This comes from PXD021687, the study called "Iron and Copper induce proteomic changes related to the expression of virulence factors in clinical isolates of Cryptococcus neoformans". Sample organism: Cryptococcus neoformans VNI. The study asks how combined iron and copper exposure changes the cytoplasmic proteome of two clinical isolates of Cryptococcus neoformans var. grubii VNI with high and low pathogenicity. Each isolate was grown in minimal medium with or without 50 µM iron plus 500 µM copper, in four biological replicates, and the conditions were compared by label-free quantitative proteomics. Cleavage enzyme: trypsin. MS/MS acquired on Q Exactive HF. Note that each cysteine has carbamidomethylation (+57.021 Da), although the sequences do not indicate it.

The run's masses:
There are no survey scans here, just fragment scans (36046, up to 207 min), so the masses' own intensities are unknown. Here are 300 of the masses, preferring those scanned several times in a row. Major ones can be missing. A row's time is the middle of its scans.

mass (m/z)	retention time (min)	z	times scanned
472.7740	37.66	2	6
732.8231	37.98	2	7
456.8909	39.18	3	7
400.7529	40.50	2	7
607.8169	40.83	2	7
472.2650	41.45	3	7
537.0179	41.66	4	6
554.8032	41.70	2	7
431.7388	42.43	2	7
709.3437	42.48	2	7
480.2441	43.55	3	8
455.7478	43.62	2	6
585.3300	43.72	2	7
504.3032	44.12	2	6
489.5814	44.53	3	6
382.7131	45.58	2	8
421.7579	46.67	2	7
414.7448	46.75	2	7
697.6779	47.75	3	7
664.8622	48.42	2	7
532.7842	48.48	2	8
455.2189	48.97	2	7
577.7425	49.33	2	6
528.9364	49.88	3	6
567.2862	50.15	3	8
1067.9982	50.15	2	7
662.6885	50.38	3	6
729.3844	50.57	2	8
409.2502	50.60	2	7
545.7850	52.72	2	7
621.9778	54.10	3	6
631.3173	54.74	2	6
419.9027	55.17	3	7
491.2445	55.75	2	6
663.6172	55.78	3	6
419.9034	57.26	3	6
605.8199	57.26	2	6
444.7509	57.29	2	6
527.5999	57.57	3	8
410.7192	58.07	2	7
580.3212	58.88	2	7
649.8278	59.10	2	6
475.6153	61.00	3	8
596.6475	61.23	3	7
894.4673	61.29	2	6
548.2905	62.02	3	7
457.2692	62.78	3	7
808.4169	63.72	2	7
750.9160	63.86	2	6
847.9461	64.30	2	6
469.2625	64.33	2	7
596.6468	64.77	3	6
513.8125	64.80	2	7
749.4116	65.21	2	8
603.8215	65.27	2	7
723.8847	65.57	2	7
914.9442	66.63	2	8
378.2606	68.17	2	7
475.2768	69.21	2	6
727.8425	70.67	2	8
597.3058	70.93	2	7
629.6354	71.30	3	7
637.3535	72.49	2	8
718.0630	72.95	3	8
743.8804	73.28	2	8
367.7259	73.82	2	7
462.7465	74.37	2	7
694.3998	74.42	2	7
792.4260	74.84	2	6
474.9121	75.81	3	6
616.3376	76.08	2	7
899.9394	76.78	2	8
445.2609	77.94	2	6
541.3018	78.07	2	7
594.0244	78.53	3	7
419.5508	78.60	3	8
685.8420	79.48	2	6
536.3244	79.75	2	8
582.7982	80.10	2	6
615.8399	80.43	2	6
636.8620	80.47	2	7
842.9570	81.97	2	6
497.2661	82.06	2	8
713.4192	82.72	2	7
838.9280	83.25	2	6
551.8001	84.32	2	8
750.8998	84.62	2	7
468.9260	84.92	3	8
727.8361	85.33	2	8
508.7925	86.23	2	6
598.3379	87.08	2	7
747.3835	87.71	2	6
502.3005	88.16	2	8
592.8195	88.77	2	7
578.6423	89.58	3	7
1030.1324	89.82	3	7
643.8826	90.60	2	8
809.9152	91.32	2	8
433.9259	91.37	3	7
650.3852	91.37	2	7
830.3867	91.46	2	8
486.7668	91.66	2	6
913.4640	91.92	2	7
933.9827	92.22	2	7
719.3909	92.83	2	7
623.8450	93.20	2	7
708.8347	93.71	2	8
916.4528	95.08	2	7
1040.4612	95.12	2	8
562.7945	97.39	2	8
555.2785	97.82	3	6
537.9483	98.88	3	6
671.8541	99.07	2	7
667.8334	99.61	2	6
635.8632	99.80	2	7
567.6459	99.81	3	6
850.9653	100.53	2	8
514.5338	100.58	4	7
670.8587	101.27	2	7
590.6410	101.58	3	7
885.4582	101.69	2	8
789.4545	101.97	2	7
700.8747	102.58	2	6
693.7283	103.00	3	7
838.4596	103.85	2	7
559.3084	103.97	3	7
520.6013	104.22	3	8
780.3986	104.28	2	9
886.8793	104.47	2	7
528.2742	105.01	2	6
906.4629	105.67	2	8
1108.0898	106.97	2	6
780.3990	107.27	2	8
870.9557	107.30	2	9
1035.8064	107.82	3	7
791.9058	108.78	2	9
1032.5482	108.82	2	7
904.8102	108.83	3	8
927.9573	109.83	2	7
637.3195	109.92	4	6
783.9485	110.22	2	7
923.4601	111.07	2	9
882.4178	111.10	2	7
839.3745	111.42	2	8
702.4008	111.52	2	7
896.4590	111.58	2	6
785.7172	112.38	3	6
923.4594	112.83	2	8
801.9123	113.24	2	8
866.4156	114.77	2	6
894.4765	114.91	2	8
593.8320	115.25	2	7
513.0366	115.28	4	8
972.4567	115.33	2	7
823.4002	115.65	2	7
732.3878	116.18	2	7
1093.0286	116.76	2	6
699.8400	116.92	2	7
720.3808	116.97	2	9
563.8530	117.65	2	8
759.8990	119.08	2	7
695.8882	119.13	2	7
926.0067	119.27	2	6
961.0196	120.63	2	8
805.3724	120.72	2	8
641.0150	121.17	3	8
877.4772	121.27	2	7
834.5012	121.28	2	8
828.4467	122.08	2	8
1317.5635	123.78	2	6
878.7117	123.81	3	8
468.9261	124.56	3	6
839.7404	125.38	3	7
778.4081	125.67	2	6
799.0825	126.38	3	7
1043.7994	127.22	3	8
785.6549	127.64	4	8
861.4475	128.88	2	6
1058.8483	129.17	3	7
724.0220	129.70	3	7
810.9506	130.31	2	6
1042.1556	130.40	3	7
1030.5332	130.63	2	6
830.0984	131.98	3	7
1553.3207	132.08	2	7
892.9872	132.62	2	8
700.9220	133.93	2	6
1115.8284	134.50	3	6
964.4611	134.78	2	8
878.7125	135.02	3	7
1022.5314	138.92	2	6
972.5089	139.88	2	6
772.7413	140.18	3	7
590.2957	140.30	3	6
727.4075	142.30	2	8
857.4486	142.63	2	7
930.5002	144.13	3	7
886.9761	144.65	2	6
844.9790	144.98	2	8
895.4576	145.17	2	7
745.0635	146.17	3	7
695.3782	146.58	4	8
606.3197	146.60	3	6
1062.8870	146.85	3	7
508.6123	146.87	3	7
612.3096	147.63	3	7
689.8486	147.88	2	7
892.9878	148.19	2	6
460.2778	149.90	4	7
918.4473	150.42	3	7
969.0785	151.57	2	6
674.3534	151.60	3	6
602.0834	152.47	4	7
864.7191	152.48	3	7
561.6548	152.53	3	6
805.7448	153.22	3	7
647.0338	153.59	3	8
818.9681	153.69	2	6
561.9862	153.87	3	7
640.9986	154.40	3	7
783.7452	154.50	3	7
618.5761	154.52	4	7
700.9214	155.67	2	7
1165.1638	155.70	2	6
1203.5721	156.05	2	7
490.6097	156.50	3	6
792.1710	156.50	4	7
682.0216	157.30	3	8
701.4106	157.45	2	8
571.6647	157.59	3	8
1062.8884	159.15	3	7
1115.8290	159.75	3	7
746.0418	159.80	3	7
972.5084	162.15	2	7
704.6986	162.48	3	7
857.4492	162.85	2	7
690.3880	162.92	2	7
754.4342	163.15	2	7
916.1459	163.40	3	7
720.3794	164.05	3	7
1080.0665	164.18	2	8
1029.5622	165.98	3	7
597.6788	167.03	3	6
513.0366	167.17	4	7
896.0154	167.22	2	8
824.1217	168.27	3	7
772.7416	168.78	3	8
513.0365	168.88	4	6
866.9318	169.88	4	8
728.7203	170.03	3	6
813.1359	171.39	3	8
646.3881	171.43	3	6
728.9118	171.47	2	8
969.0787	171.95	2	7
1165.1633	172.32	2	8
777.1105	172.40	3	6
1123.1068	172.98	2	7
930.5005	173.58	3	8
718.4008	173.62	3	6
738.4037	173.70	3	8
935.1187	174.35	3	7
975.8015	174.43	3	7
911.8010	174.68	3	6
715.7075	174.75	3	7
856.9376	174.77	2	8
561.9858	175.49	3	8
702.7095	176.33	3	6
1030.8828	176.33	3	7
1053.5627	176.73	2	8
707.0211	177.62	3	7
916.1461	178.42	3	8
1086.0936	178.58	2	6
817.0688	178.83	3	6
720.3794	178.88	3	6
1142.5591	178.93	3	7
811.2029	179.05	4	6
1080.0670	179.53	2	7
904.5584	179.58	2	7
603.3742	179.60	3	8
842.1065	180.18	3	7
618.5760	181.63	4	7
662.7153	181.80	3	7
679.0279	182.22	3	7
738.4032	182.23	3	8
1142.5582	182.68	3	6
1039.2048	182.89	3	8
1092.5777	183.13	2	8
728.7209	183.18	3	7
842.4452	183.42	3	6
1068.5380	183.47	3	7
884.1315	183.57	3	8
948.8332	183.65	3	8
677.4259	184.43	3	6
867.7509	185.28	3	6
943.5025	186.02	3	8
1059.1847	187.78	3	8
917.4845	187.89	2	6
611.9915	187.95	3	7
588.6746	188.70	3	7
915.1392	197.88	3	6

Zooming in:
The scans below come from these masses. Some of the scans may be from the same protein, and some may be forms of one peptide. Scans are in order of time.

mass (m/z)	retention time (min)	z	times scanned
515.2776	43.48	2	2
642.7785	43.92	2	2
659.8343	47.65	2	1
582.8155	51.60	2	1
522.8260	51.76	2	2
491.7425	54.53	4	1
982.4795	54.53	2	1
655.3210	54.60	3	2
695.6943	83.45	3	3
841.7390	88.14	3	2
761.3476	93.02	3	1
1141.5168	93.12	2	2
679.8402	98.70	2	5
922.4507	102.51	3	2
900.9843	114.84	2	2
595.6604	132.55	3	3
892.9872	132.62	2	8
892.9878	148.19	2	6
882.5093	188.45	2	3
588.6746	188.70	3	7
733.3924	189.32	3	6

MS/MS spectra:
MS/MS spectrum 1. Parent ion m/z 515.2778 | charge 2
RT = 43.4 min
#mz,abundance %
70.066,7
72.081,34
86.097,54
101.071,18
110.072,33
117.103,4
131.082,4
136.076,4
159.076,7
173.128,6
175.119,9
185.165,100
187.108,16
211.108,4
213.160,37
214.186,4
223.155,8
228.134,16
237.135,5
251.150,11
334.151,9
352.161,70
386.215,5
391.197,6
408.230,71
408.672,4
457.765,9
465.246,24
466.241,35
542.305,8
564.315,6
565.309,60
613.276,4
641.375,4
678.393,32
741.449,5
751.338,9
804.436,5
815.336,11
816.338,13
Possible peptides:
1. DVHIVGYAR (prob. 99%)
Source protein: Glucose-6-phosphate 1-dehydrogenase (CNAG_03245, J9VSV4)
What each peak is: 175.119: y1; 466.241: y4; 565.309: y5; 678.393: y6; 408.230: y7²⁺; 457.765: y8²⁺; 352.161: b3; 465.246: b4; 564.315: b5; 334.151: b3-H2O; 187.108: a2; 185.165: internal IV-CO; 213.160: internal IV; 223.155: internal HI-CO; 237.135: internal VH; 251.150: internal HI; 391.197: internal VGYA; 72.081: imm V; 86.097: imm L/I; 110.072: imm H; 136.076: imm Y

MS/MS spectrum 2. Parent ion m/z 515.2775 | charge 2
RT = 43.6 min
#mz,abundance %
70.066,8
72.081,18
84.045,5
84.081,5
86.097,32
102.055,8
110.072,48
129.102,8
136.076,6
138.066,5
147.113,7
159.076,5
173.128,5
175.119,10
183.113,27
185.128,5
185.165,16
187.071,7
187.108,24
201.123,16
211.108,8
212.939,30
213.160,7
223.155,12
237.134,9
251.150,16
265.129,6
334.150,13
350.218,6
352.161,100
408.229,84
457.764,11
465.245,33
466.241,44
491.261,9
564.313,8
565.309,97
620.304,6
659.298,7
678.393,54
Same precursor as scan 1 and at about the same time. Recurring here: that scan's b4, b5, y1, y4, y5, y6, y7²⁺ and y8²⁺.
Possible peptides:
1. DVHIVGYAR (prob. 99%)
Source protein: Glucose-6-phosphate 1-dehydrogenase (CNAG_03245, J9VSV4)
What each peak is: 175.119: y1; 466.241: y4; 565.309: y5; 678.393: y6; 408.229: y7²⁺; 457.764: y8²⁺; 352.161: b3; 465.245: b4; 564.313: b5; 334.150: b3-H2O; 187.108: a2; 185.165: internal IV-CO; 213.160: internal IV; 223.155: internal HI-CO; 237.134: internal VH; 251.150: internal HI; 350.218: internal VHI; 72.081: imm V; 86.097: imm L/I; 110.072: imm H; 136.076: imm Y

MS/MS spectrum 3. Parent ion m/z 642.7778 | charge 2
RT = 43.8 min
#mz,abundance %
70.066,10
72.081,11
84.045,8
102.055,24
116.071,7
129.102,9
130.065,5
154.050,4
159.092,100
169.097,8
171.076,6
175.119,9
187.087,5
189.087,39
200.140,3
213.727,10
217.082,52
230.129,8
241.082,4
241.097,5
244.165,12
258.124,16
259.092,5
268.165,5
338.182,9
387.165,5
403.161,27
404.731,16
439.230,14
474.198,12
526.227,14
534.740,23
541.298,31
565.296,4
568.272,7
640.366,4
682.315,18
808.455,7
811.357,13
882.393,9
Possible peptides:
1. SEWAENETYR (prob. 99%)
Source protein: Glucose-6-phosphate 1-dehydrogenase (CNAG_03245, J9VSV4)
What each peak is: 175.119: y1; 338.182: y2; 439.230: y3; 568.272: y4; 682.315: y5; 811.357: y6; 882.393: y7; 534.740: y8²⁺; 217.082: b2; 403.161: b3; 474.198: b4; 526.227: y8-NH3²⁺; 189.087: a2; 230.129: internal WA-CO; 258.124: internal WA; 387.165: internal EWA; 84.045: imm E-H2O; 102.055: imm E; 159.092: imm W

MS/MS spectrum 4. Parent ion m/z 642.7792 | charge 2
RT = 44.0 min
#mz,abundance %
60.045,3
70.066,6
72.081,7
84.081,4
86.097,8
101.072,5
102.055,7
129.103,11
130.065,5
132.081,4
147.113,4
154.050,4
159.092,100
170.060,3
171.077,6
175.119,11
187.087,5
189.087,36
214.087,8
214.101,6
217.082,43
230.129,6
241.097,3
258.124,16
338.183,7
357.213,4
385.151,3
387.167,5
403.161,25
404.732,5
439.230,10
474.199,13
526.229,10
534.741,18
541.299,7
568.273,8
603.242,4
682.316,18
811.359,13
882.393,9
Same precursor as scan 3 and at about the same time. The peaks in common include that scan's y1, y2, y3, y4, y5, y6, y7 and y8²⁺.
Possible peptides:
1. SEWAENETYR (prob. 99%)
Source protein: Glucose-6-phosphate 1-dehydrogenase (CNAG_03245, J9VSV4)
What each peak is: 175.119: y1; 338.183: y2; 439.230: y3; 568.273: y4; 682.316: y5; 811.359: y6; 882.393: y7; 534.741: y8²⁺; 217.082: b2; 403.161: b3; 474.199: b4; 603.242: b5; 526.229: y8-NH3²⁺; 385.151: b3-H2O; 60.045: a1; 189.087: a2; 230.129: internal WA-CO; 258.124: internal WA; 387.167: internal EWA; 102.055: imm E; 159.092: imm W

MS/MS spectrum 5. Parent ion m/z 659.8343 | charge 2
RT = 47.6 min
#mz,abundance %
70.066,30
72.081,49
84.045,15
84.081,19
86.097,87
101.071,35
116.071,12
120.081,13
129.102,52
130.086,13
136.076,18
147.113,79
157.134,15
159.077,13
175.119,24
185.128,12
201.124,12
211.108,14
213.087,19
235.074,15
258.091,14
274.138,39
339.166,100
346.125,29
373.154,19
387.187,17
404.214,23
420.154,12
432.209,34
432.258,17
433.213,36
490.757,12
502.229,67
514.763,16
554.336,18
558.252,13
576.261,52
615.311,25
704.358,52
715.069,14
Possible peptides:
1. [Gln->pyro-Glu]-QVQYIKGDQEK (prob. 99%)
Source protein: Glucose-6-phosphate 1-dehydrogenase (CNAG_03245, J9VSV4)
What each peak is: 147.113: y1; 404.214: y3; 576.261: y5; 704.358: y6; 490.757: y8²⁺; 211.108: b2; 339.166: b3; 502.229: b4; 615.311: b5; 129.102: y1-H2O; 130.086: y1-NH3; 387.187: y3-NH3; 558.252: y5-H2O; 84.045: a1; 72.081: imm V; 84.081: imm K-NH3; 86.097: imm L/I; 101.071: imm Q; 136.076: imm Y

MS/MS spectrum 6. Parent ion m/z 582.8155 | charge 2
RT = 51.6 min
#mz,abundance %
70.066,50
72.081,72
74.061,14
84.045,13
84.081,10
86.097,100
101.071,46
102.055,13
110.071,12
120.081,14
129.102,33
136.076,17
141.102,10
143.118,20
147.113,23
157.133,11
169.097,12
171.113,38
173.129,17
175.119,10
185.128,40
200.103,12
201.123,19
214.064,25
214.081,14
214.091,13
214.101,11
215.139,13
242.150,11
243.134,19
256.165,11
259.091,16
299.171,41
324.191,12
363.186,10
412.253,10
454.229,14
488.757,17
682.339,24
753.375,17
Possible peptides:
1. VAQLAGYVSEK (prob. 99%)
Source protein: DNA topoisomerase 2 (CNAG_00377, J9VEP2)
What each peak is: 147.113: y1; 363.186: y3; 682.339: y6; 753.375: y7; 171.113: b2; 299.171: b3; 412.253: b4; 129.102: y1-H2O; 488.757: y9-H2O²⁺; 143.118: a2; 157.133: internal LA-CO; 185.128: internal LA; 200.103: internal AQ; 242.150: internal QL; 72.081: imm V; 84.045: imm E-H2O; 84.081: imm K-NH3; 86.097: imm L/I; 101.071: imm Q; 102.055: imm E; 136.076: imm Y

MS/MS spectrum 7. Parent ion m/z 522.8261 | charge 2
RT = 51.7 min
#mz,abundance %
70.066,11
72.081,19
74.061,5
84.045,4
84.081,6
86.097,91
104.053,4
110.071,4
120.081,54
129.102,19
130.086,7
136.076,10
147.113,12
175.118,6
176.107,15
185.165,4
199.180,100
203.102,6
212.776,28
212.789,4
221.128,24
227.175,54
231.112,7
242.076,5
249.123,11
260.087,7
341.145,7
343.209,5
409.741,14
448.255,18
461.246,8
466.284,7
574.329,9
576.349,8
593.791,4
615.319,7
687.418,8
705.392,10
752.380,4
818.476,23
Possible peptides:
1. IIIEKPFGK (prob. 99%)
Source protein: Glucose-6-phosphate 1-dehydrogenase (CNAG_03245, J9VSV4)
What each peak is: 147.113: y1; 448.255: y4; 576.349: y5; 705.392: y6; 818.476: y7; 409.741: y7²⁺; 466.284: y8²⁺; 227.175: b2; 129.102: y1-H2O; 130.086: y1-NH3; 199.180: a2; 70.066: imm P; 84.045: imm E-H2O; 84.081: imm K-NH3; 86.097: imm L/I; 120.081: imm F

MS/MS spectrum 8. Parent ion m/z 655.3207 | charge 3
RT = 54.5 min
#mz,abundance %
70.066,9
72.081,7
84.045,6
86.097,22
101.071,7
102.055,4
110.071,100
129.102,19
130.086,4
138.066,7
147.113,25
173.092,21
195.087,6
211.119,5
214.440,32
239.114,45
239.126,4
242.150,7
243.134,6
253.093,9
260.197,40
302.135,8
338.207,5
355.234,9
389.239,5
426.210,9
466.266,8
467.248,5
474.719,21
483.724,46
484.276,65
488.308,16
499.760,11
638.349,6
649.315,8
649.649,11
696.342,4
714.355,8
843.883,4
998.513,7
Possible peptides:
1. HTLSFQHDPNSPDVELK (prob. 99%)
Source protein: Succinate dehydrogenase [ubiquinone] flavoprotein subunit, mitochondrial (CNAG_04189, J9VU59)
What each peak is: 147.113: y1; 260.197: y2; 389.239: y3; 488.308: y4; 998.513: y9; 499.760: y9²⁺; 239.114: b2; 714.355: b6; 426.210: b7²⁺; 483.724: b8²⁺; 129.102: y1-H2O; 130.086: y1-NH3; 696.342: b6-H2O; 474.719: b8-H2O²⁺; 843.883: b15-H2O²⁺; 211.119: a2; 649.315: precursor-H2O³⁺; 649.649: precursor-NH3³⁺; 243.134: internal EL; 253.093: internal HD; 70.066: imm P; 72.081: imm V; 84.045: imm E-H2O; 86.097: imm L/I; 101.071: imm Q; 102.055: imm E; 110.071: imm H

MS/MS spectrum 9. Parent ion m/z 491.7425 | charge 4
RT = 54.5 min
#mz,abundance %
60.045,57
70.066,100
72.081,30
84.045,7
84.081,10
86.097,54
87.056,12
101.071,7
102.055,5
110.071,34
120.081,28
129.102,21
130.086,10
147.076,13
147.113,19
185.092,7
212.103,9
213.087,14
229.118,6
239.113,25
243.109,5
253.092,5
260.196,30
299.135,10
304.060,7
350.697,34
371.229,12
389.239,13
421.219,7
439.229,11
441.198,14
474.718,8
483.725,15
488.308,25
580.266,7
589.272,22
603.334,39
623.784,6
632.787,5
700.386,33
Same neutral mass as scan 8, at another charge and at about the same time. The peaks in common include that scan's b2, b8²⁺, y1, y2, y3 and y4.
Possible peptides:
1. HTLSFQHDPNSPDVELK (prob. 99%)
Source protein: Succinate dehydrogenase [ubiquinone] flavoprotein subunit, mitochondrial (CNAG_04189, J9VU59)
What each peak is: 147.113: y1; 260.196: y2; 389.239: y3; 488.308: y4; 603.334: y5; 700.386: y6; 350.697: y6²⁺; 239.113: b2; 439.229: b4; 483.725: b8²⁺; 589.272: b10²⁺; 632.787: b11²⁺; 129.102: y1-H2O; 130.086: y1-NH3; 371.229: y3-H2O; 421.219: b4-H2O; 474.718: b8-H2O²⁺; 580.266: b10-H2O²⁺; 623.784: b11-H2O²⁺; 185.092: internal SP; 212.103: internal PN; 213.087: internal DP; 229.118: internal VE; 253.092: internal HD; 299.135: internal PNS; 441.198: internal PDVE; 60.045: imm S; 70.066: imm P; 72.081: imm V; 84.045: imm E-H2O; 84.081: imm K-NH3; 86.097: imm L/I; 87.056: imm N; 101.071: imm Q; 102.055: imm E; 110.071: imm H; 120.081: imm F

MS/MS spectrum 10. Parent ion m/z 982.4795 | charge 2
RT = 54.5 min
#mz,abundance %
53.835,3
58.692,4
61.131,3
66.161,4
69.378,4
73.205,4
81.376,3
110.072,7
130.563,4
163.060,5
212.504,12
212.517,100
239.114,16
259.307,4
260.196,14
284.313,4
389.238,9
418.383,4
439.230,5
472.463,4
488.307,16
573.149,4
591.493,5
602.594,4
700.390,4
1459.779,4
The same neutral mass as scan 9, in a different charge state and at about the same time. Shared peaks include that scan's b2, b4, y2, y3, y4 and y6.
Possible peptides:
1. HTLSFQHDPNSPDVELK (prob. 90%)
Source protein: Succinate dehydrogenase [ubiquinone] flavoprotein subunit, mitochondrial (CNAG_04189, J9VU59)
What each peak is: 260.196: y2; 389.238: y3; 488.307: y4; 700.390: y6; 239.114: b2; 439.230: b4; 110.072: imm H

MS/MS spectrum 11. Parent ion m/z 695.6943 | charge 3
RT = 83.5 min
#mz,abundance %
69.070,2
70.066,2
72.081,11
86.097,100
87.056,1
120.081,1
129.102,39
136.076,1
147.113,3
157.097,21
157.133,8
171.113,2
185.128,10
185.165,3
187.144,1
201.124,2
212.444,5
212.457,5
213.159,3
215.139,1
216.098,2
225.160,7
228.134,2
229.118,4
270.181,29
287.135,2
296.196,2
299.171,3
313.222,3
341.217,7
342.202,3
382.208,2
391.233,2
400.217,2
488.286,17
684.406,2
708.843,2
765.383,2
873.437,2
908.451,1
Possible peptides:
1. GVIANTLDEAECKPVPPFK (prob. 99%)
Source protein: Succinate dehydrogenase [ubiquinone] flavoprotein subunit, mitochondrial (CNAG_04189, J9VU59)
What each peak is: 147.113: y1; 391.233: y3; 488.286: y4; 684.406: y6; 708.843: y12²⁺; 765.383: y13²⁺; 908.451: y16²⁺; 157.097: b2; 270.181: b3; 341.217: b4; 129.102: a2; 313.222: a4; 157.133: internal IA-CO; 185.128: internal IA; 185.165: internal VI-CO; 187.144: internal TL-CO; 201.124: internal LD-CO; 213.159: internal VI; 215.139: internal TL; 216.098: internal NT; 229.118: internal LD; 287.135: internal ANT; 299.171: internal IAN; 400.217: internal IANT; 70.066: imm P; 72.081: imm V; 86.097: imm L/I; 87.056: imm N; 120.081: imm F

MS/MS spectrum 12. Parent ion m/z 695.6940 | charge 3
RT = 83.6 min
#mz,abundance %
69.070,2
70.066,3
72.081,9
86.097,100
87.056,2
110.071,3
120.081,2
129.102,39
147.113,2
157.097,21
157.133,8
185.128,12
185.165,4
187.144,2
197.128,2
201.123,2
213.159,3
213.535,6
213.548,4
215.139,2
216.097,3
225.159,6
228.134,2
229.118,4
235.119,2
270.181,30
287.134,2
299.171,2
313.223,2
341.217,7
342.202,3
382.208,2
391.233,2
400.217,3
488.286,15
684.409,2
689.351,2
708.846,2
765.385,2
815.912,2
The same precursor as scan 11 and at about the same time. Shared peaks include that scan's b3, b4, y1, y3, y4, y6, y12²⁺ and y13²⁺.
Possible peptides:
1. GVIANTLDEAECKPVPPFK (prob. 99%)
Source protein: Succinate dehydrogenase [ubiquinone] flavoprotein subunit, mitochondrial (CNAG_04189, J9VU59)
What each peak is: 147.113: y1; 391.233: y3; 488.286: y4; 684.409: y6; 708.846: y12²⁺; 765.385: y13²⁺; 815.912: y14²⁺; 157.097: b2; 270.181: b3; 341.217: b4; 129.102: a2; 313.223: a4; 157.133: internal IA-CO; 185.128: internal IA; 185.165: internal VI-CO; 187.144: internal TL-CO; 197.128: internal PV; 201.123: internal LD-CO; 213.159: internal VI; 215.139: internal TL; 216.097: internal NT; 229.118: internal LD; 287.134: internal ANT; 299.171: internal IAN; 400.217: internal IANT; 70.066: imm P; 72.081: imm V; 86.097: imm L/I; 87.056: imm N; 120.081: imm F

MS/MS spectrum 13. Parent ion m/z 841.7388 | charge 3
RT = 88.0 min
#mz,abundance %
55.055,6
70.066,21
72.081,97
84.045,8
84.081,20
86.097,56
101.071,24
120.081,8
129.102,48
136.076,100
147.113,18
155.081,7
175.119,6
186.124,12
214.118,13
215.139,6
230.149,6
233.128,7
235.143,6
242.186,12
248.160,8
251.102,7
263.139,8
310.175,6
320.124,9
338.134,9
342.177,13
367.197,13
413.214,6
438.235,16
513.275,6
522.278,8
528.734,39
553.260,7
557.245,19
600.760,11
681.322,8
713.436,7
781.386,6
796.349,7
Possible peptides:
1. IKQFQELSSYVSGPYDQDAGYK (prob. 99%)
Source protein: Glucose-6-phosphate 1-dehydrogenase (CNAG_03245, J9VSV4)
What each peak is: 147.113: y1; 310.175: y2; 367.197: y3; 438.235: y4; 553.260: y5; 681.322: y6; 796.349: y7; 528.734: y9²⁺; 557.245: y10²⁺; 600.760: y11²⁺; 242.186: b2; 129.102: y1-H2O; 522.278: b9-H2O²⁺; 155.081: internal GP; 235.143: internal YV-CO; 251.102: internal SY; 263.139: internal YV; 320.124: internal SSY-H2O; 338.134: internal SSY; 70.066: imm P; 72.081: imm V; 84.045: imm E-H2O; 84.081: imm K-NH3; 86.097: imm L/I; 101.071: imm Q; 120.081: imm F; 136.076: imm Y

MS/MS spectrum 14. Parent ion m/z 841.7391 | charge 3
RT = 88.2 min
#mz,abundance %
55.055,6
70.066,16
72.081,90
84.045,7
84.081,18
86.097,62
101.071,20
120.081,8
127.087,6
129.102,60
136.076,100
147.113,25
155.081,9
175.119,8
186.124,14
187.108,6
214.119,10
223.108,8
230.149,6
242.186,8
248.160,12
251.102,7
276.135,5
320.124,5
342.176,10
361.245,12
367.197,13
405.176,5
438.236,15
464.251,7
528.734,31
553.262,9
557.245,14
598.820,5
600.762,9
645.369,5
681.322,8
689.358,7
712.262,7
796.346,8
The same precursor as scan 13 and at about the same time. The peaks in common include that scan's y3, y4, y5, y6, y7, y9²⁺, y10²⁺ and y11²⁺.
Possible peptides:
1. IKQFQELSSYVSGPYDQDAGYK (prob. 99%)
Source protein: Glucose-6-phosphate 1-dehydrogenase (CNAG_03245, J9VSV4)
What each peak is: 147.113: y1; 367.197: y3; 438.236: y4; 553.262: y5; 681.322: y6; 796.346: y7; 528.734: y9²⁺; 557.245: y10²⁺; 600.762: y11²⁺; 242.186: b2; 645.369: b5; 129.102: y1-H2O; 127.087: internal GP-CO; 155.081: internal GP; 187.108: internal VS; 223.108: internal SY-CO; 251.102: internal SY; 276.135: internal QF; 405.176: internal FQE; 70.066: imm P; 72.081: imm V; 84.045: imm E-H2O; 84.081: imm K-NH3; 86.097: imm L/I; 101.071: imm Q; 120.081: imm F; 136.076: imm Y

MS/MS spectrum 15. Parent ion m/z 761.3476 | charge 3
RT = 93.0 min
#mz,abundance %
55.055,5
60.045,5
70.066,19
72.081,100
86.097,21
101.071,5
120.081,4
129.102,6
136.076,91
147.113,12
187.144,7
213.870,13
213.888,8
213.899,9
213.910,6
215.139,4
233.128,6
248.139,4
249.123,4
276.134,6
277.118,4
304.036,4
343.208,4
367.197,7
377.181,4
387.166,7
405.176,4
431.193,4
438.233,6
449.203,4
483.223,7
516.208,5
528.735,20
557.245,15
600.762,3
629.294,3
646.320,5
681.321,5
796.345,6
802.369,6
Relative to scan 13, this peptide measures about 241.17 Da lighter. The peaks in common include that scan's y1, y3, y4, y6, y7, y9²⁺, y10²⁺ and y11²⁺.
Possible peptides:
1. QFQELSSYVSGPYDQDAGYK (prob. 99%)
Source protein: Glucose-6-phosphate 1-dehydrogenase (CNAG_03245, J9VSV4)
What each peak is: 147.113: y1; 367.197: y3; 438.233: y4; 681.321: y6; 796.345: y7; 528.735: y9²⁺; 557.245: y10²⁺; 600.762: y11²⁺; 276.134: b2; 646.320: b5; 129.102: y1-H2O; 387.166: b3-NH3; 516.208: b4-NH3; 629.294: b5-NH3; 802.369: b7-H2O; 101.071: a1; 248.139: a2; 405.176: internal FQE; 60.045: imm S; 70.066: imm P; 72.081: imm V; 86.097: imm L/I; 120.081: imm F; 136.076: imm Y

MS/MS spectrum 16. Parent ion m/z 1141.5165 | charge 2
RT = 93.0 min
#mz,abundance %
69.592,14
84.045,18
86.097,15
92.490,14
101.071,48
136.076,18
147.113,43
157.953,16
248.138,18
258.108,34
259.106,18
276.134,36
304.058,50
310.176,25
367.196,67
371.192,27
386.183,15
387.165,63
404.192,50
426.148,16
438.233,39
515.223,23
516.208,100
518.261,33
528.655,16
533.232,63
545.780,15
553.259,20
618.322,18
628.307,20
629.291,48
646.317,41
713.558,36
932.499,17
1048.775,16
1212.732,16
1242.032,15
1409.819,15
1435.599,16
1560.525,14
The same neutral mass as scan 15, in a different charge state and at about the same time. Recurring here: scan 15's b2, b5, y1, y3 and y4.
Possible peptides:
1. QFQELSSYVSGPYDQDAGYK (prob. 90%)
Source protein: Glucose-6-phosphate 1-dehydrogenase (CNAG_03245, J9VSV4)
What each peak is: 147.113: y1; 310.176: y2; 367.196: y3; 438.233: y4; 553.259: y5; 276.134: b2; 404.192: b3; 533.232: b4; 646.317: b5; 259.106: b2-NH3; 386.183: b3-H2O; 387.165: b3-NH3; 515.223: b4-H2O; 516.208: b4-NH3; 628.307: b5-H2O; 629.291: b5-NH3; 101.071: a1; 248.138: a2; 618.322: a5; 258.108: internal QE; 371.192: internal QEL; 518.261: internal FQEL; 84.045: imm E-H2O; 86.097: imm L/I; 136.076: imm Y

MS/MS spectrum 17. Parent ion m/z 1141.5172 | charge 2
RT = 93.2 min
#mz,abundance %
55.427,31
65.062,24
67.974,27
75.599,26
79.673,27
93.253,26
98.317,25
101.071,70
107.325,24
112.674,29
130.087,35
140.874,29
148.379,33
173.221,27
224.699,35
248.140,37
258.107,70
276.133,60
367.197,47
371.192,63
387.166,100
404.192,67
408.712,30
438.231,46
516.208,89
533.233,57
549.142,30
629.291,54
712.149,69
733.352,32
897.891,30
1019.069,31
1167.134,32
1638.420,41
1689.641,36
Same neutral mass as scan 15, at another charge and at about the same time. Shared peaks include scan 15's b2, y3 and y4.
Possible peptides:
1. QFQELSSYVSGPYDQDAGYK (prob. 90%)
Source protein: Glucose-6-phosphate 1-dehydrogenase (CNAG_03245, J9VSV4)
What each peak is: 367.197: y3; 438.231: y4; 276.133: b2; 404.192: b3; 533.233: b4; 733.352: b6; 130.087: y1-NH3; 387.166: b3-NH3; 516.208: b4-NH3; 629.291: b5-NH3; 101.071: a1; 248.140: a2; 258.107: internal QE; 371.192: internal QEL

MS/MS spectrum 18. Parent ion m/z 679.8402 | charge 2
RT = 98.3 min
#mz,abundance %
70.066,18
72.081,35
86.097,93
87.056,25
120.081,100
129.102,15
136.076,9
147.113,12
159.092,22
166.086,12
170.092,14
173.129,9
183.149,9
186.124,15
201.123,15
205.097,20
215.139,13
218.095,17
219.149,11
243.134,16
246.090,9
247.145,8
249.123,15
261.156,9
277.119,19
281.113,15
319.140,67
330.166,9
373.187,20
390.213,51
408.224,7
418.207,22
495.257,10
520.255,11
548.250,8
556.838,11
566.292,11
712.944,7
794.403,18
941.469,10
Possible peptides:
1. FGNVFLDASFNK (prob. 99%)
Source protein: Glucose-6-phosphate 1-dehydrogenase (CNAG_03245, J9VSV4)
What each peak is: 147.113: y1; 261.156: y2; 408.224: y3; 495.257: y4; 566.292: y5; 794.403: y7; 941.469: y8; 205.097: b2; 319.140: b3; 418.207: b4; 129.102: y1-H2O; 390.213: y3-H2O; 548.250: b5-NH3; 219.149: internal VF-CO; 247.145: internal VF; 72.081: imm V; 86.097: imm L/I; 87.056: imm N; 120.081: imm F

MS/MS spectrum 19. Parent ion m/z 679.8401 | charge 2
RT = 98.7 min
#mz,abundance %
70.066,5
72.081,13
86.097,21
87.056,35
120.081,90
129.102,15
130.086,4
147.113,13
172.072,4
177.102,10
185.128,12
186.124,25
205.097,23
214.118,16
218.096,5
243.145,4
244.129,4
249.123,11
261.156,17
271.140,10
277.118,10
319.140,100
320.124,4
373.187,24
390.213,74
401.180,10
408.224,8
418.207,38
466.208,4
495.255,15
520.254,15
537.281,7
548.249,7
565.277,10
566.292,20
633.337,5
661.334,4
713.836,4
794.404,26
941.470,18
Same precursor as scan 18 and at about the same time. Recurring here: scan 18's b4, y1, y2, y3, y4, y5, y7 and y8.
Possible peptides:
1. FGNVFLDASFNK (prob. 99%)
Source protein: Glucose-6-phosphate 1-dehydrogenase (CNAG_03245, J9VSV4)
What each peak is: 147.113: y1; 261.156: y2; 408.224: y3; 495.255: y4; 566.292: y5; 794.404: y7; 941.470: y8; 205.097: b2; 319.140: b3; 418.207: b4; 565.277: b5; 129.102: y1-H2O; 130.086: y1-NH3; 243.145: y2-H2O; 244.129: y2-NH3; 390.213: y3-H2O; 401.180: b4-NH3; 548.249: b5-NH3; 661.334: b6-NH3; 177.102: a2; 537.281: a5; 172.072: internal GN; 186.124: internal NV-CO; 214.118: internal NV; 271.140: internal GNV; 72.081: imm V; 86.097: imm L/I; 87.056: imm N; 120.081: imm F

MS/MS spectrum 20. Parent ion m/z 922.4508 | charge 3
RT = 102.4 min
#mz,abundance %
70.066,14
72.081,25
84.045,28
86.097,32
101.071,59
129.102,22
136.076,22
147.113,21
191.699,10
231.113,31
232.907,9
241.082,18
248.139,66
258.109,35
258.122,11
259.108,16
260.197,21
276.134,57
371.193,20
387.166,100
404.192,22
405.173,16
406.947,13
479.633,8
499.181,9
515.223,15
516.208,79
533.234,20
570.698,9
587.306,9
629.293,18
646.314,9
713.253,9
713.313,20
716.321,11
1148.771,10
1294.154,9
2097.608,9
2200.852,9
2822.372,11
Compared with scan 15, the neutral mass is about 483.31 Da heavier. Shared peaks include that scan's b2, b5 and y1.
Possible peptides:
1. QFQELSSYVSGPYDQDAGYKELLK (prob. 90%)
Source protein: Glucose-6-phosphate 1-dehydrogenase (CNAG_03245, J9VSV4)
What each peak is: 147.113: y1; 260.197: y2; 276.134: b2; 404.192: b3; 533.234: b4; 646.314: b5; 129.102: y1-H2O; 258.122: b2-H2O; 259.108: b2-NH3; 387.166: b3-NH3; 515.223: b4-H2O; 516.208: b4-NH3; 629.293: b5-NH3; 716.321: b6-NH3; 101.071: a1; 248.139: a2; 258.109: internal QE; 371.193: internal QEL; 405.173: internal FQE; 70.066: imm P; 72.081: imm V; 84.045: imm E-H2O; 86.097: imm L/I; 136.076: imm Y

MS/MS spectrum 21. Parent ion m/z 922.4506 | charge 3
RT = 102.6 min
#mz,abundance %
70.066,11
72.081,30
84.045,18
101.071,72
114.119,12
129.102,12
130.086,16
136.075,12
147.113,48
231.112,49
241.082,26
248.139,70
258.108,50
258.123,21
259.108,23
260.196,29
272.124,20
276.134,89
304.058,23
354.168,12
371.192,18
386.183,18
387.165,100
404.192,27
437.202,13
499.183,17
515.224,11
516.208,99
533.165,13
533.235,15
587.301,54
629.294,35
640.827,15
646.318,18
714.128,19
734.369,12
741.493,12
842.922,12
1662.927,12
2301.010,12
The same precursor as scan 20 and at about the same time. Recurring here: scan 20's b2, b3, b4, b5, y1 and y2.
Possible peptides:
1. QFQELSSYVSGPYDQDAGYKELLK (prob. 90%)
Source protein: Glucose-6-phosphate 1-dehydrogenase (CNAG_03245, J9VSV4)
What each peak is: 147.113: y1; 260.196: y2; 276.134: b2; 404.192: b3; 533.235: b4; 646.318: b5; 129.102: y1-H2O; 130.086: y1-NH3; 258.123: b2-H2O; 259.108: b2-NH3; 386.183: b3-H2O; 387.165: b3-NH3; 515.224: b4-H2O; 516.208: b4-NH3; 629.294: b5-NH3; 101.071: a1; 248.139: a2; 258.108: internal QE; 371.192: internal QEL; 437.202: internal SSYV; 70.066: imm P; 72.081: imm V; 84.045: imm E-H2O; 136.075: imm Y

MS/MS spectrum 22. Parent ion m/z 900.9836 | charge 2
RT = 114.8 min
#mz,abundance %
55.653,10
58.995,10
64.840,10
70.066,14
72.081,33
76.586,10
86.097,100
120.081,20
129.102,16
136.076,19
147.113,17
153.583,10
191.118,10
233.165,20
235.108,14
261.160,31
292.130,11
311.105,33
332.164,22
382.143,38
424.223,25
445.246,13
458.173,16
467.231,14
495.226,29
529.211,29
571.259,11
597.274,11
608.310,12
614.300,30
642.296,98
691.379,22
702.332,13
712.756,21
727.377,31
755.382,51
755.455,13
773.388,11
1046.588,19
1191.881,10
Possible peptides:
1. IFYM[Oxidation]ALPPSVFTTVAK (prob. 90%)
Source protein: Glucose-6-phosphate 1-dehydrogenase (CNAG_03245, J9VSV4)
What each peak is: 147.113: y1; 1046.588: y10; 261.160: b2; 424.223: b3; 571.259: b4; 642.296: b5; 755.382: b6; 129.102: y1-H2O; 691.379: b6-CH4SO; 233.165: a2; 614.300: a5; 311.105: internal YM[Oxidation]; 332.164: internal M[Oxidation]AL; 382.143: internal YM[Oxidation]A; 458.173: internal FYM[Oxidation]; 495.226: internal YM[Oxidation]AL; 529.211: internal FYM[Oxidation]A; 70.066: imm P; 72.081: imm V; 86.097: imm L/I; 120.081: imm F; 136.076: imm Y

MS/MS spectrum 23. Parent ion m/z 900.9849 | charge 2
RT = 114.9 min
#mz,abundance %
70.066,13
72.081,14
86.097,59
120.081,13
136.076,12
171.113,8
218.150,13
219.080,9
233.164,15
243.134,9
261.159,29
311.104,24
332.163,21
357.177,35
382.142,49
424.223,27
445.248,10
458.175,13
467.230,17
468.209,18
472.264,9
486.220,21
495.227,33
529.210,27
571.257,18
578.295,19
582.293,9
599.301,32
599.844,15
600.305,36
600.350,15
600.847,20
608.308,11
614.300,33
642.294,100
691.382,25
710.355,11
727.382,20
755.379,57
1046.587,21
The same precursor as scan 22 and at about the same time. Recurring here: scan 22's b2, b3, b4, b5, b6 and y10.
Possible peptides:
1. IFYM[Oxidation]ALPPSVFTTVAK (prob. 90%)
Source protein: Glucose-6-phosphate 1-dehydrogenase (CNAG_03245, J9VSV4)
What each peak is: 218.150: y2; 1046.587: y10; 261.159: b2; 424.223: b3; 571.257: b4; 642.294: b5; 755.379: b6; 578.295: b5-CH4SO; 691.382: b6-CH4SO; 233.164: a2; 614.300: a5; 727.382: a6; 171.113: internal VA; 219.080: internal M[Oxidation]A; 311.104: internal YM[Oxidation]; 332.163: internal M[Oxidation]AL; 382.142: internal YM[Oxidation]A; 458.175: internal FYM[Oxidation]; 495.227: internal YM[Oxidation]AL; 529.210: internal FYM[Oxidation]A; 70.066: imm P; 72.081: imm V; 86.097: imm L/I; 120.081: imm F; 136.076: imm Y

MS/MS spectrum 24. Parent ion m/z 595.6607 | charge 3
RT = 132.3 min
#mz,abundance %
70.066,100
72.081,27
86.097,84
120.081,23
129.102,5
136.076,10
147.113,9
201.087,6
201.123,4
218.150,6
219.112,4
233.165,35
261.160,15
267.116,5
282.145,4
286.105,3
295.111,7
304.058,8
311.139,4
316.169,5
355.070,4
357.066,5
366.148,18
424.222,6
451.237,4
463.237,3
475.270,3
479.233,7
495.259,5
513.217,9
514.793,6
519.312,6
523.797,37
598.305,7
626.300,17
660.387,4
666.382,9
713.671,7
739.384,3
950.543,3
Against scan 22, this peptide measures about 15.99 Da lighter. Recurring here: scan 22's b2, b3 and y1. Moved by the same mass: scan 22's b5 to 626.300, b6 to 739.384.
Possible peptides:
1. IFYMALPPSVFTTVAK (prob. 99%)
Source protein: Glucose-6-phosphate 1-dehydrogenase (CNAG_03245, J9VSV4)
What each peak is: 147.113: y1; 218.150: y2; 519.312: y5; 666.382: y6; 475.270: y9²⁺; 523.797: y10²⁺; 261.160: b2; 424.222: b3; 626.300: b5; 739.384: b6; 129.102: y1-H2O; 201.123: y2-NH3; 514.793: y10-H2O²⁺; 233.165: a2; 598.305: a5; 267.116: internal YM-CO; 282.145: internal PPS; 295.111: internal YM; 311.139: internal FY; 316.169: internal MAL; 366.148: internal YMA; 479.233: internal YMAL; 513.217: internal FYMA; 70.066: imm P; 72.081: imm V; 86.097: imm L/I; 120.081: imm F; 136.076: imm Y

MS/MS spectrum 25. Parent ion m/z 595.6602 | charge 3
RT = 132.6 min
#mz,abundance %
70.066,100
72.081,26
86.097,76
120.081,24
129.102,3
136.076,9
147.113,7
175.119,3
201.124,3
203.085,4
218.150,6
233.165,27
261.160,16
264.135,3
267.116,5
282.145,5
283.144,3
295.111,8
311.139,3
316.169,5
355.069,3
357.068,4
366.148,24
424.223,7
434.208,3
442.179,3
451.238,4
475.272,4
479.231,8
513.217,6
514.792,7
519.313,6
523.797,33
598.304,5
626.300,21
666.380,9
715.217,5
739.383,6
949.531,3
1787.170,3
Same precursor as scan 24 and at about the same time. Shared peaks include that scan's b5, b6, y1, y2, y5, y6, y9²⁺ and y10²⁺.
Possible peptides:
1. IFYMALPPSVFTTVAK (prob. 99%)
Source protein: Glucose-6-phosphate 1-dehydrogenase (CNAG_03245, J9VSV4)
What each peak is: 147.113: y1; 218.150: y2; 519.313: y5; 666.380: y6; 949.531: y9; 475.272: y9²⁺; 523.797: y10²⁺; 261.160: b2; 424.223: b3; 626.300: b5; 739.383: b6; 129.102: y1-H2O; 201.124: y2-NH3; 514.792: y10-H2O²⁺; 233.165: a2; 598.304: a5; 203.085: internal MA; 264.135: internal PPS-H2O; 267.116: internal YM-CO; 282.145: internal PPS; 283.144: internal FY-CO; 295.111: internal YM; 311.139: internal FY; 316.169: internal MAL; 366.148: internal YMA; 442.179: internal FYM; 479.231: internal YMAL; 513.217: internal FYMA; 70.066: imm P; 72.081: imm V; 86.097: imm L/I; 120.081: imm F; 136.076: imm Y

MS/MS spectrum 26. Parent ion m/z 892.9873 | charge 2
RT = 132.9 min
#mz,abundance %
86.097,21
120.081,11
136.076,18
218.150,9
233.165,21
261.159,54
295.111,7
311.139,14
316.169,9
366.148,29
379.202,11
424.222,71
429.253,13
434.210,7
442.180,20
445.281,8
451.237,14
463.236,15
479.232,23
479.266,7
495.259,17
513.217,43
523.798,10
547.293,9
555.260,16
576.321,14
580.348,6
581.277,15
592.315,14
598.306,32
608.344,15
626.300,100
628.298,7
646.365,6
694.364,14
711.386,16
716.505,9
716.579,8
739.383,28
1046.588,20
The same neutral mass as scan 24, in a different charge state. The peaks in common include scan 24's b2, b3, b5, b6, y2 and y10²⁺.
Possible peptides:
1. IFYMALPPSVFTTVAK (prob. 90%)
Source protein: Glucose-6-phosphate 1-dehydrogenase (CNAG_03245, J9VSV4)
What each peak is: 218.150: y2; 1046.588: y10; 523.798: y10²⁺; 261.159: b2; 424.222: b3; 555.260: b4; 626.300: b5; 739.383: b6; 233.165: a2; 598.306: a5; 711.386: a6; 295.111: internal YM; 311.139: internal FY; 316.169: internal MAL; 366.148: internal YMA; 442.180: internal FYM; 479.232: internal YMAL; 513.217: internal FYMA; 86.097: imm L/I; 120.081: imm F; 136.076: imm Y

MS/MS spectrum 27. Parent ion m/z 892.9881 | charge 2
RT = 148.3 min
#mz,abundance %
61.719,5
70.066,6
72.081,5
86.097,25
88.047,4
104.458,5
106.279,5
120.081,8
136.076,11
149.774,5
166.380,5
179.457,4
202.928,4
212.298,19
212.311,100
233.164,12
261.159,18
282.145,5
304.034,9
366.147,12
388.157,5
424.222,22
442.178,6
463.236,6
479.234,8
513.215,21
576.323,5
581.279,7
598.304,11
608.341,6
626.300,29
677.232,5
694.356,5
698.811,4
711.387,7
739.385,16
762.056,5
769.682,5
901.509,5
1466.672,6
Same neutral mass as scan 24, at another charge, but 16 min later. Recurring here: that scan's b2, b3, b5 and b6.
Possible peptides:
1. IFYMALPPSVFTTVAK (prob. 90%)
Source protein: Glucose-6-phosphate 1-dehydrogenase (CNAG_03245, J9VSV4)
What each peak is: 261.159: b2; 424.222: b3; 626.300: b5; 739.385: b6; 233.164: a2; 598.304: a5; 711.387: a6; 282.145: internal PPS; 366.147: internal YMA; 442.178: internal FYM; 479.234: internal YMAL; 513.215: internal FYMA; 70.066: imm P; 72.081: imm V; 86.097: imm L/I; 120.081: imm F; 136.076: imm Y

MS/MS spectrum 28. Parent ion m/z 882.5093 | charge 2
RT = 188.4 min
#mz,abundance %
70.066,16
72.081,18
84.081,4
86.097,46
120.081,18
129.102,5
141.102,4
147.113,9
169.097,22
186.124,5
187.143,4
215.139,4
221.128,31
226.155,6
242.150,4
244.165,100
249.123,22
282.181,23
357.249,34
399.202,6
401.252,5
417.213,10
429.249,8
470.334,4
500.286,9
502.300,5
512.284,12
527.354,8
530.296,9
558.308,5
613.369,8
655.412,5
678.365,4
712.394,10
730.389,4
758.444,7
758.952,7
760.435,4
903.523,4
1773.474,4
Possible peptides:
1. TFPALFALFTQGLLPK (prob. 99%)
Source protein: Glucose-6-phosphate 1-dehydrogenase (CNAG_03245, J9VSV4)
What each peak is: 147.113: y1; 244.165: y2; 357.249: y3; 470.334: y4; 527.354: y5; 655.412: y6; 903.523: y8; 758.444: y14²⁺; 249.123: b2; 417.213: b4; 530.296: b5; 129.102: y1-H2O; 226.155: y2-H2O; 399.202: b4-H2O; 512.284: b5-H2O; 730.389: b7-H2O; 221.128: a2; 502.300: a5; 141.102: internal PA-CO; 169.097: internal PA; 282.181: internal PAL; 429.249: internal FPAL; 500.286: internal PALFA; 613.369: internal PALFAL; 70.066: imm P; 84.081: imm K-NH3; 86.097: imm L/I; 120.081: imm F; 758.952: y14²⁺ M+1

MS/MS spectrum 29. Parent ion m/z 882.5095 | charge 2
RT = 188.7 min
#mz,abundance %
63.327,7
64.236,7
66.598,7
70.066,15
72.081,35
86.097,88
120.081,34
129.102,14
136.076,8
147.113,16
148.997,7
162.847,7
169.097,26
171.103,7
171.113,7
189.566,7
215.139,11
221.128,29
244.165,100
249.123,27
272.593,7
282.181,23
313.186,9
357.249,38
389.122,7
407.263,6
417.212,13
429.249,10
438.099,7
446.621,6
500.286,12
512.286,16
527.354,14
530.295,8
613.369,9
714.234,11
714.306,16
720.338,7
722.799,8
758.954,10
Same precursor as scan 28 and at about the same time. Shared peaks include scan 28's b2, b4, b5, y1, y2, y3 and y5.
Possible peptides:
1. TFPALFALFTQGLLPK (prob. 90%)
Source protein: Glucose-6-phosphate 1-dehydrogenase (CNAG_03245, J9VSV4)
What each peak is: 147.113: y1; 244.165: y2; 357.249: y3; 527.354: y5; 249.123: b2; 417.212: b4; 530.295: b5; 129.102: y1-H2O; 512.286: b5-H2O; 221.128: a2; 169.097: internal PA; 171.113: internal GL; 282.181: internal PAL; 429.249: internal FPAL; 500.286: internal PALFA; 613.369: internal PALFAL; 70.066: imm P; 86.097: imm L/I; 120.081: imm F

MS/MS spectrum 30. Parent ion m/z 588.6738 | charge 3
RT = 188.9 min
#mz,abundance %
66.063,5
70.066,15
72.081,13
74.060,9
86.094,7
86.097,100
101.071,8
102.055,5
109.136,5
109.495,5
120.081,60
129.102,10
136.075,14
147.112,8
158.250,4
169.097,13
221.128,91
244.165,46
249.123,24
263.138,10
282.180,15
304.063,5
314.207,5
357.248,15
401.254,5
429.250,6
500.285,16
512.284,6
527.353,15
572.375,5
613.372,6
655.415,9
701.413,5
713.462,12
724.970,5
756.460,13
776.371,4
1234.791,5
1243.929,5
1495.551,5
The same neutral mass as scan 28, in a different charge state and at about the same time. The peaks in common include scan 28's b2, y1, y2, y3, y5 and y6.
Possible peptides:
1. TFPALFALFTQGLLPK (prob. 90%)
Source protein: Glucose-6-phosphate 1-dehydrogenase (CNAG_03245, J9VSV4)
What each peak is: 147.112: y1; 74.060: y1²⁺; 244.165: y2; 357.248: y3; 527.353: y5; 655.415: y6; 756.460: y7; 249.123: b2; 129.102: y1-H2O; 701.413: y13-NH3²⁺; 512.284: b5-H2O; 221.128: a2; 169.097: internal PA; 282.180: internal PAL; 429.250: internal FPAL; 500.285: internal PALFA; 613.372: internal PALFAL; 70.066: imm P; 86.097: imm L/I; 101.071: imm Q; 120.081: imm F

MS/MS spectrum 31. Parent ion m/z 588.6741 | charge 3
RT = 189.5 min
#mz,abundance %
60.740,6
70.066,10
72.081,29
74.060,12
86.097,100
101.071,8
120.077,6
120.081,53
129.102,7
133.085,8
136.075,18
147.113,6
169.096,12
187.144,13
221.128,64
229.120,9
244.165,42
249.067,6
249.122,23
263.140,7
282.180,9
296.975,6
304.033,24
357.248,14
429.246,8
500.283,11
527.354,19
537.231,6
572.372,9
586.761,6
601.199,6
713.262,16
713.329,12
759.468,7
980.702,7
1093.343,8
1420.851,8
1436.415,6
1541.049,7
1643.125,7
The same precursor as scan 30. The peaks in common include scan 30's b2, y1, y1²⁺, y2, y3 and y5.
Possible peptides:
1. TFPALFALFTQGLLPK (prob. 90%)
Source protein: Glucose-6-phosphate 1-dehydrogenase (CNAG_03245, J9VSV4)
What each peak is: 147.113: y1; 74.060: y1²⁺; 244.165: y2; 357.248: y3; 527.354: y5; 249.122: b2; 129.102: y1-H2O; 221.128: a2; 169.096: internal PA; 282.180: internal PAL; 429.246: internal FPAL; 500.283: internal PALFA; 70.066: imm P; 86.097: imm L/I; 101.071: imm Q; 120.081: imm F

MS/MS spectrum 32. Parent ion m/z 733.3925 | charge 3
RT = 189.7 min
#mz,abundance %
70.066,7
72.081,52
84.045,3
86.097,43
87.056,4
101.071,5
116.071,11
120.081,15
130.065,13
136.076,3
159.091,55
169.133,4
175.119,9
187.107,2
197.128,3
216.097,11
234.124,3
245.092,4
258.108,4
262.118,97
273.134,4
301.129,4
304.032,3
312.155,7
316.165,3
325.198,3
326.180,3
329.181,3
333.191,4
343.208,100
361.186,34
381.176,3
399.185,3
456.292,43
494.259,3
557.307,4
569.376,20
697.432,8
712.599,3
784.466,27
Possible peptides: unidentified

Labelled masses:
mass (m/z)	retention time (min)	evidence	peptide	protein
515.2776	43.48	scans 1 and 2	DVHIVGYAR	Glucose-6-phosphate 1-dehydrogenase (J9VSV4)
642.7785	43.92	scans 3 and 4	SEWAENETYR	Glucose-6-phosphate 1-dehydrogenase (J9VSV4)
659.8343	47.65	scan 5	[Gln->pyro-Glu]-QVQYIKGDQEK	Glucose-6-phosphate 1-dehydrogenase (J9VSV4)
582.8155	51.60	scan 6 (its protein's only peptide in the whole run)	VAQLAGYVSEK	DNA topoisomerase 2 (J9VEP2) (rests on one peptide)
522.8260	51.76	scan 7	IIIEKPFGK	Glucose-6-phosphate 1-dehydrogenase (J9VSV4)
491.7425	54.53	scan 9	HTLSFQHDPNSPDVELK	Succinate dehydrogenase [ubiquinone] flavoprotein subunit, mitochondrial (J9VU59)
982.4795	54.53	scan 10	HTLSFQHDPNSPDVELK	Succinate dehydrogenase [ubiquinone] flavoprotein subunit, mitochondrial (J9VU59)
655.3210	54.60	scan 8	HTLSFQHDPNSPDVELK	Succinate dehydrogenase [ubiquinone] flavoprotein subunit, mitochondrial (J9VU59)
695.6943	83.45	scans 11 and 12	GVIANTLDEAECKPVPPFK	Succinate dehydrogenase [ubiquinone] flavoprotein subunit, mitochondrial (J9VU59)
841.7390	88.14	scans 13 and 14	IKQFQELSSYVSGPYDQDAGYK	Glucose-6-phosphate 1-dehydrogenase (J9VSV4)
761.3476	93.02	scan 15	QFQELSSYVSGPYDQDAGYK	Glucose-6-phosphate 1-dehydrogenase (J9VSV4)
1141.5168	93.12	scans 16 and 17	QFQELSSYVSGPYDQDAGYK	Glucose-6-phosphate 1-dehydrogenase (J9VSV4)
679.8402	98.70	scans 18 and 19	FGNVFLDASFNK	Glucose-6-phosphate 1-dehydrogenase (J9VSV4)
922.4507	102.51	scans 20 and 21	QFQELSSYVSGPYDQDAGYKELLK	Glucose-6-phosphate 1-dehydrogenase (J9VSV4)
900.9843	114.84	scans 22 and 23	IFYM[Oxidation]ALPPSVFTTVAK	Glucose-6-phosphate 1-dehydrogenase (J9VSV4)
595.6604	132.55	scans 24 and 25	IFYMALPPSVFTTVAK	Glucose-6-phosphate 1-dehydrogenase (J9VSV4)
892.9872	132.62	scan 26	IFYMALPPSVFTTVAK	Glucose-6-phosphate 1-dehydrogenase (J9VSV4)
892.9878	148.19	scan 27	IFYMALPPSVFTTVAK	Glucose-6-phosphate 1-dehydrogenase (J9VSV4)
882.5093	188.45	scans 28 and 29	TFPALFALFTQGLLPK	Glucose-6-phosphate 1-dehydrogenase (J9VSV4)
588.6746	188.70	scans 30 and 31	TFPALFALFTQGLLPK	Glucose-6-phosphate 1-dehydrogenase (J9VSV4)
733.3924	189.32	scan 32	unknown	-

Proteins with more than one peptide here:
- Scans 1, 2, 3, 4, 5, 7, 13, 14, 15, 16, 17, 18, 19, 20, 21, 22, 23, 24, 25, 26, 27, 28, 29, 30 and 31: 10 peptides of Glucose-6-phosphate 1-dehydrogenase (CNAG_03245, J9VSV4). These scans cover residues 42-66, 78-114, 129-144, 159-167, 181-190 and 208-219 of its 504 residues.
- Scans 8, 9, 10, 11 and 12: 2 peptides of Succinate dehydrogenase [ubiquinone] flavoprotein subunit, mitochondrial (CNAG_04189, J9VU59). These scans cover residues 597-613 and 616-634 of its 637 residues.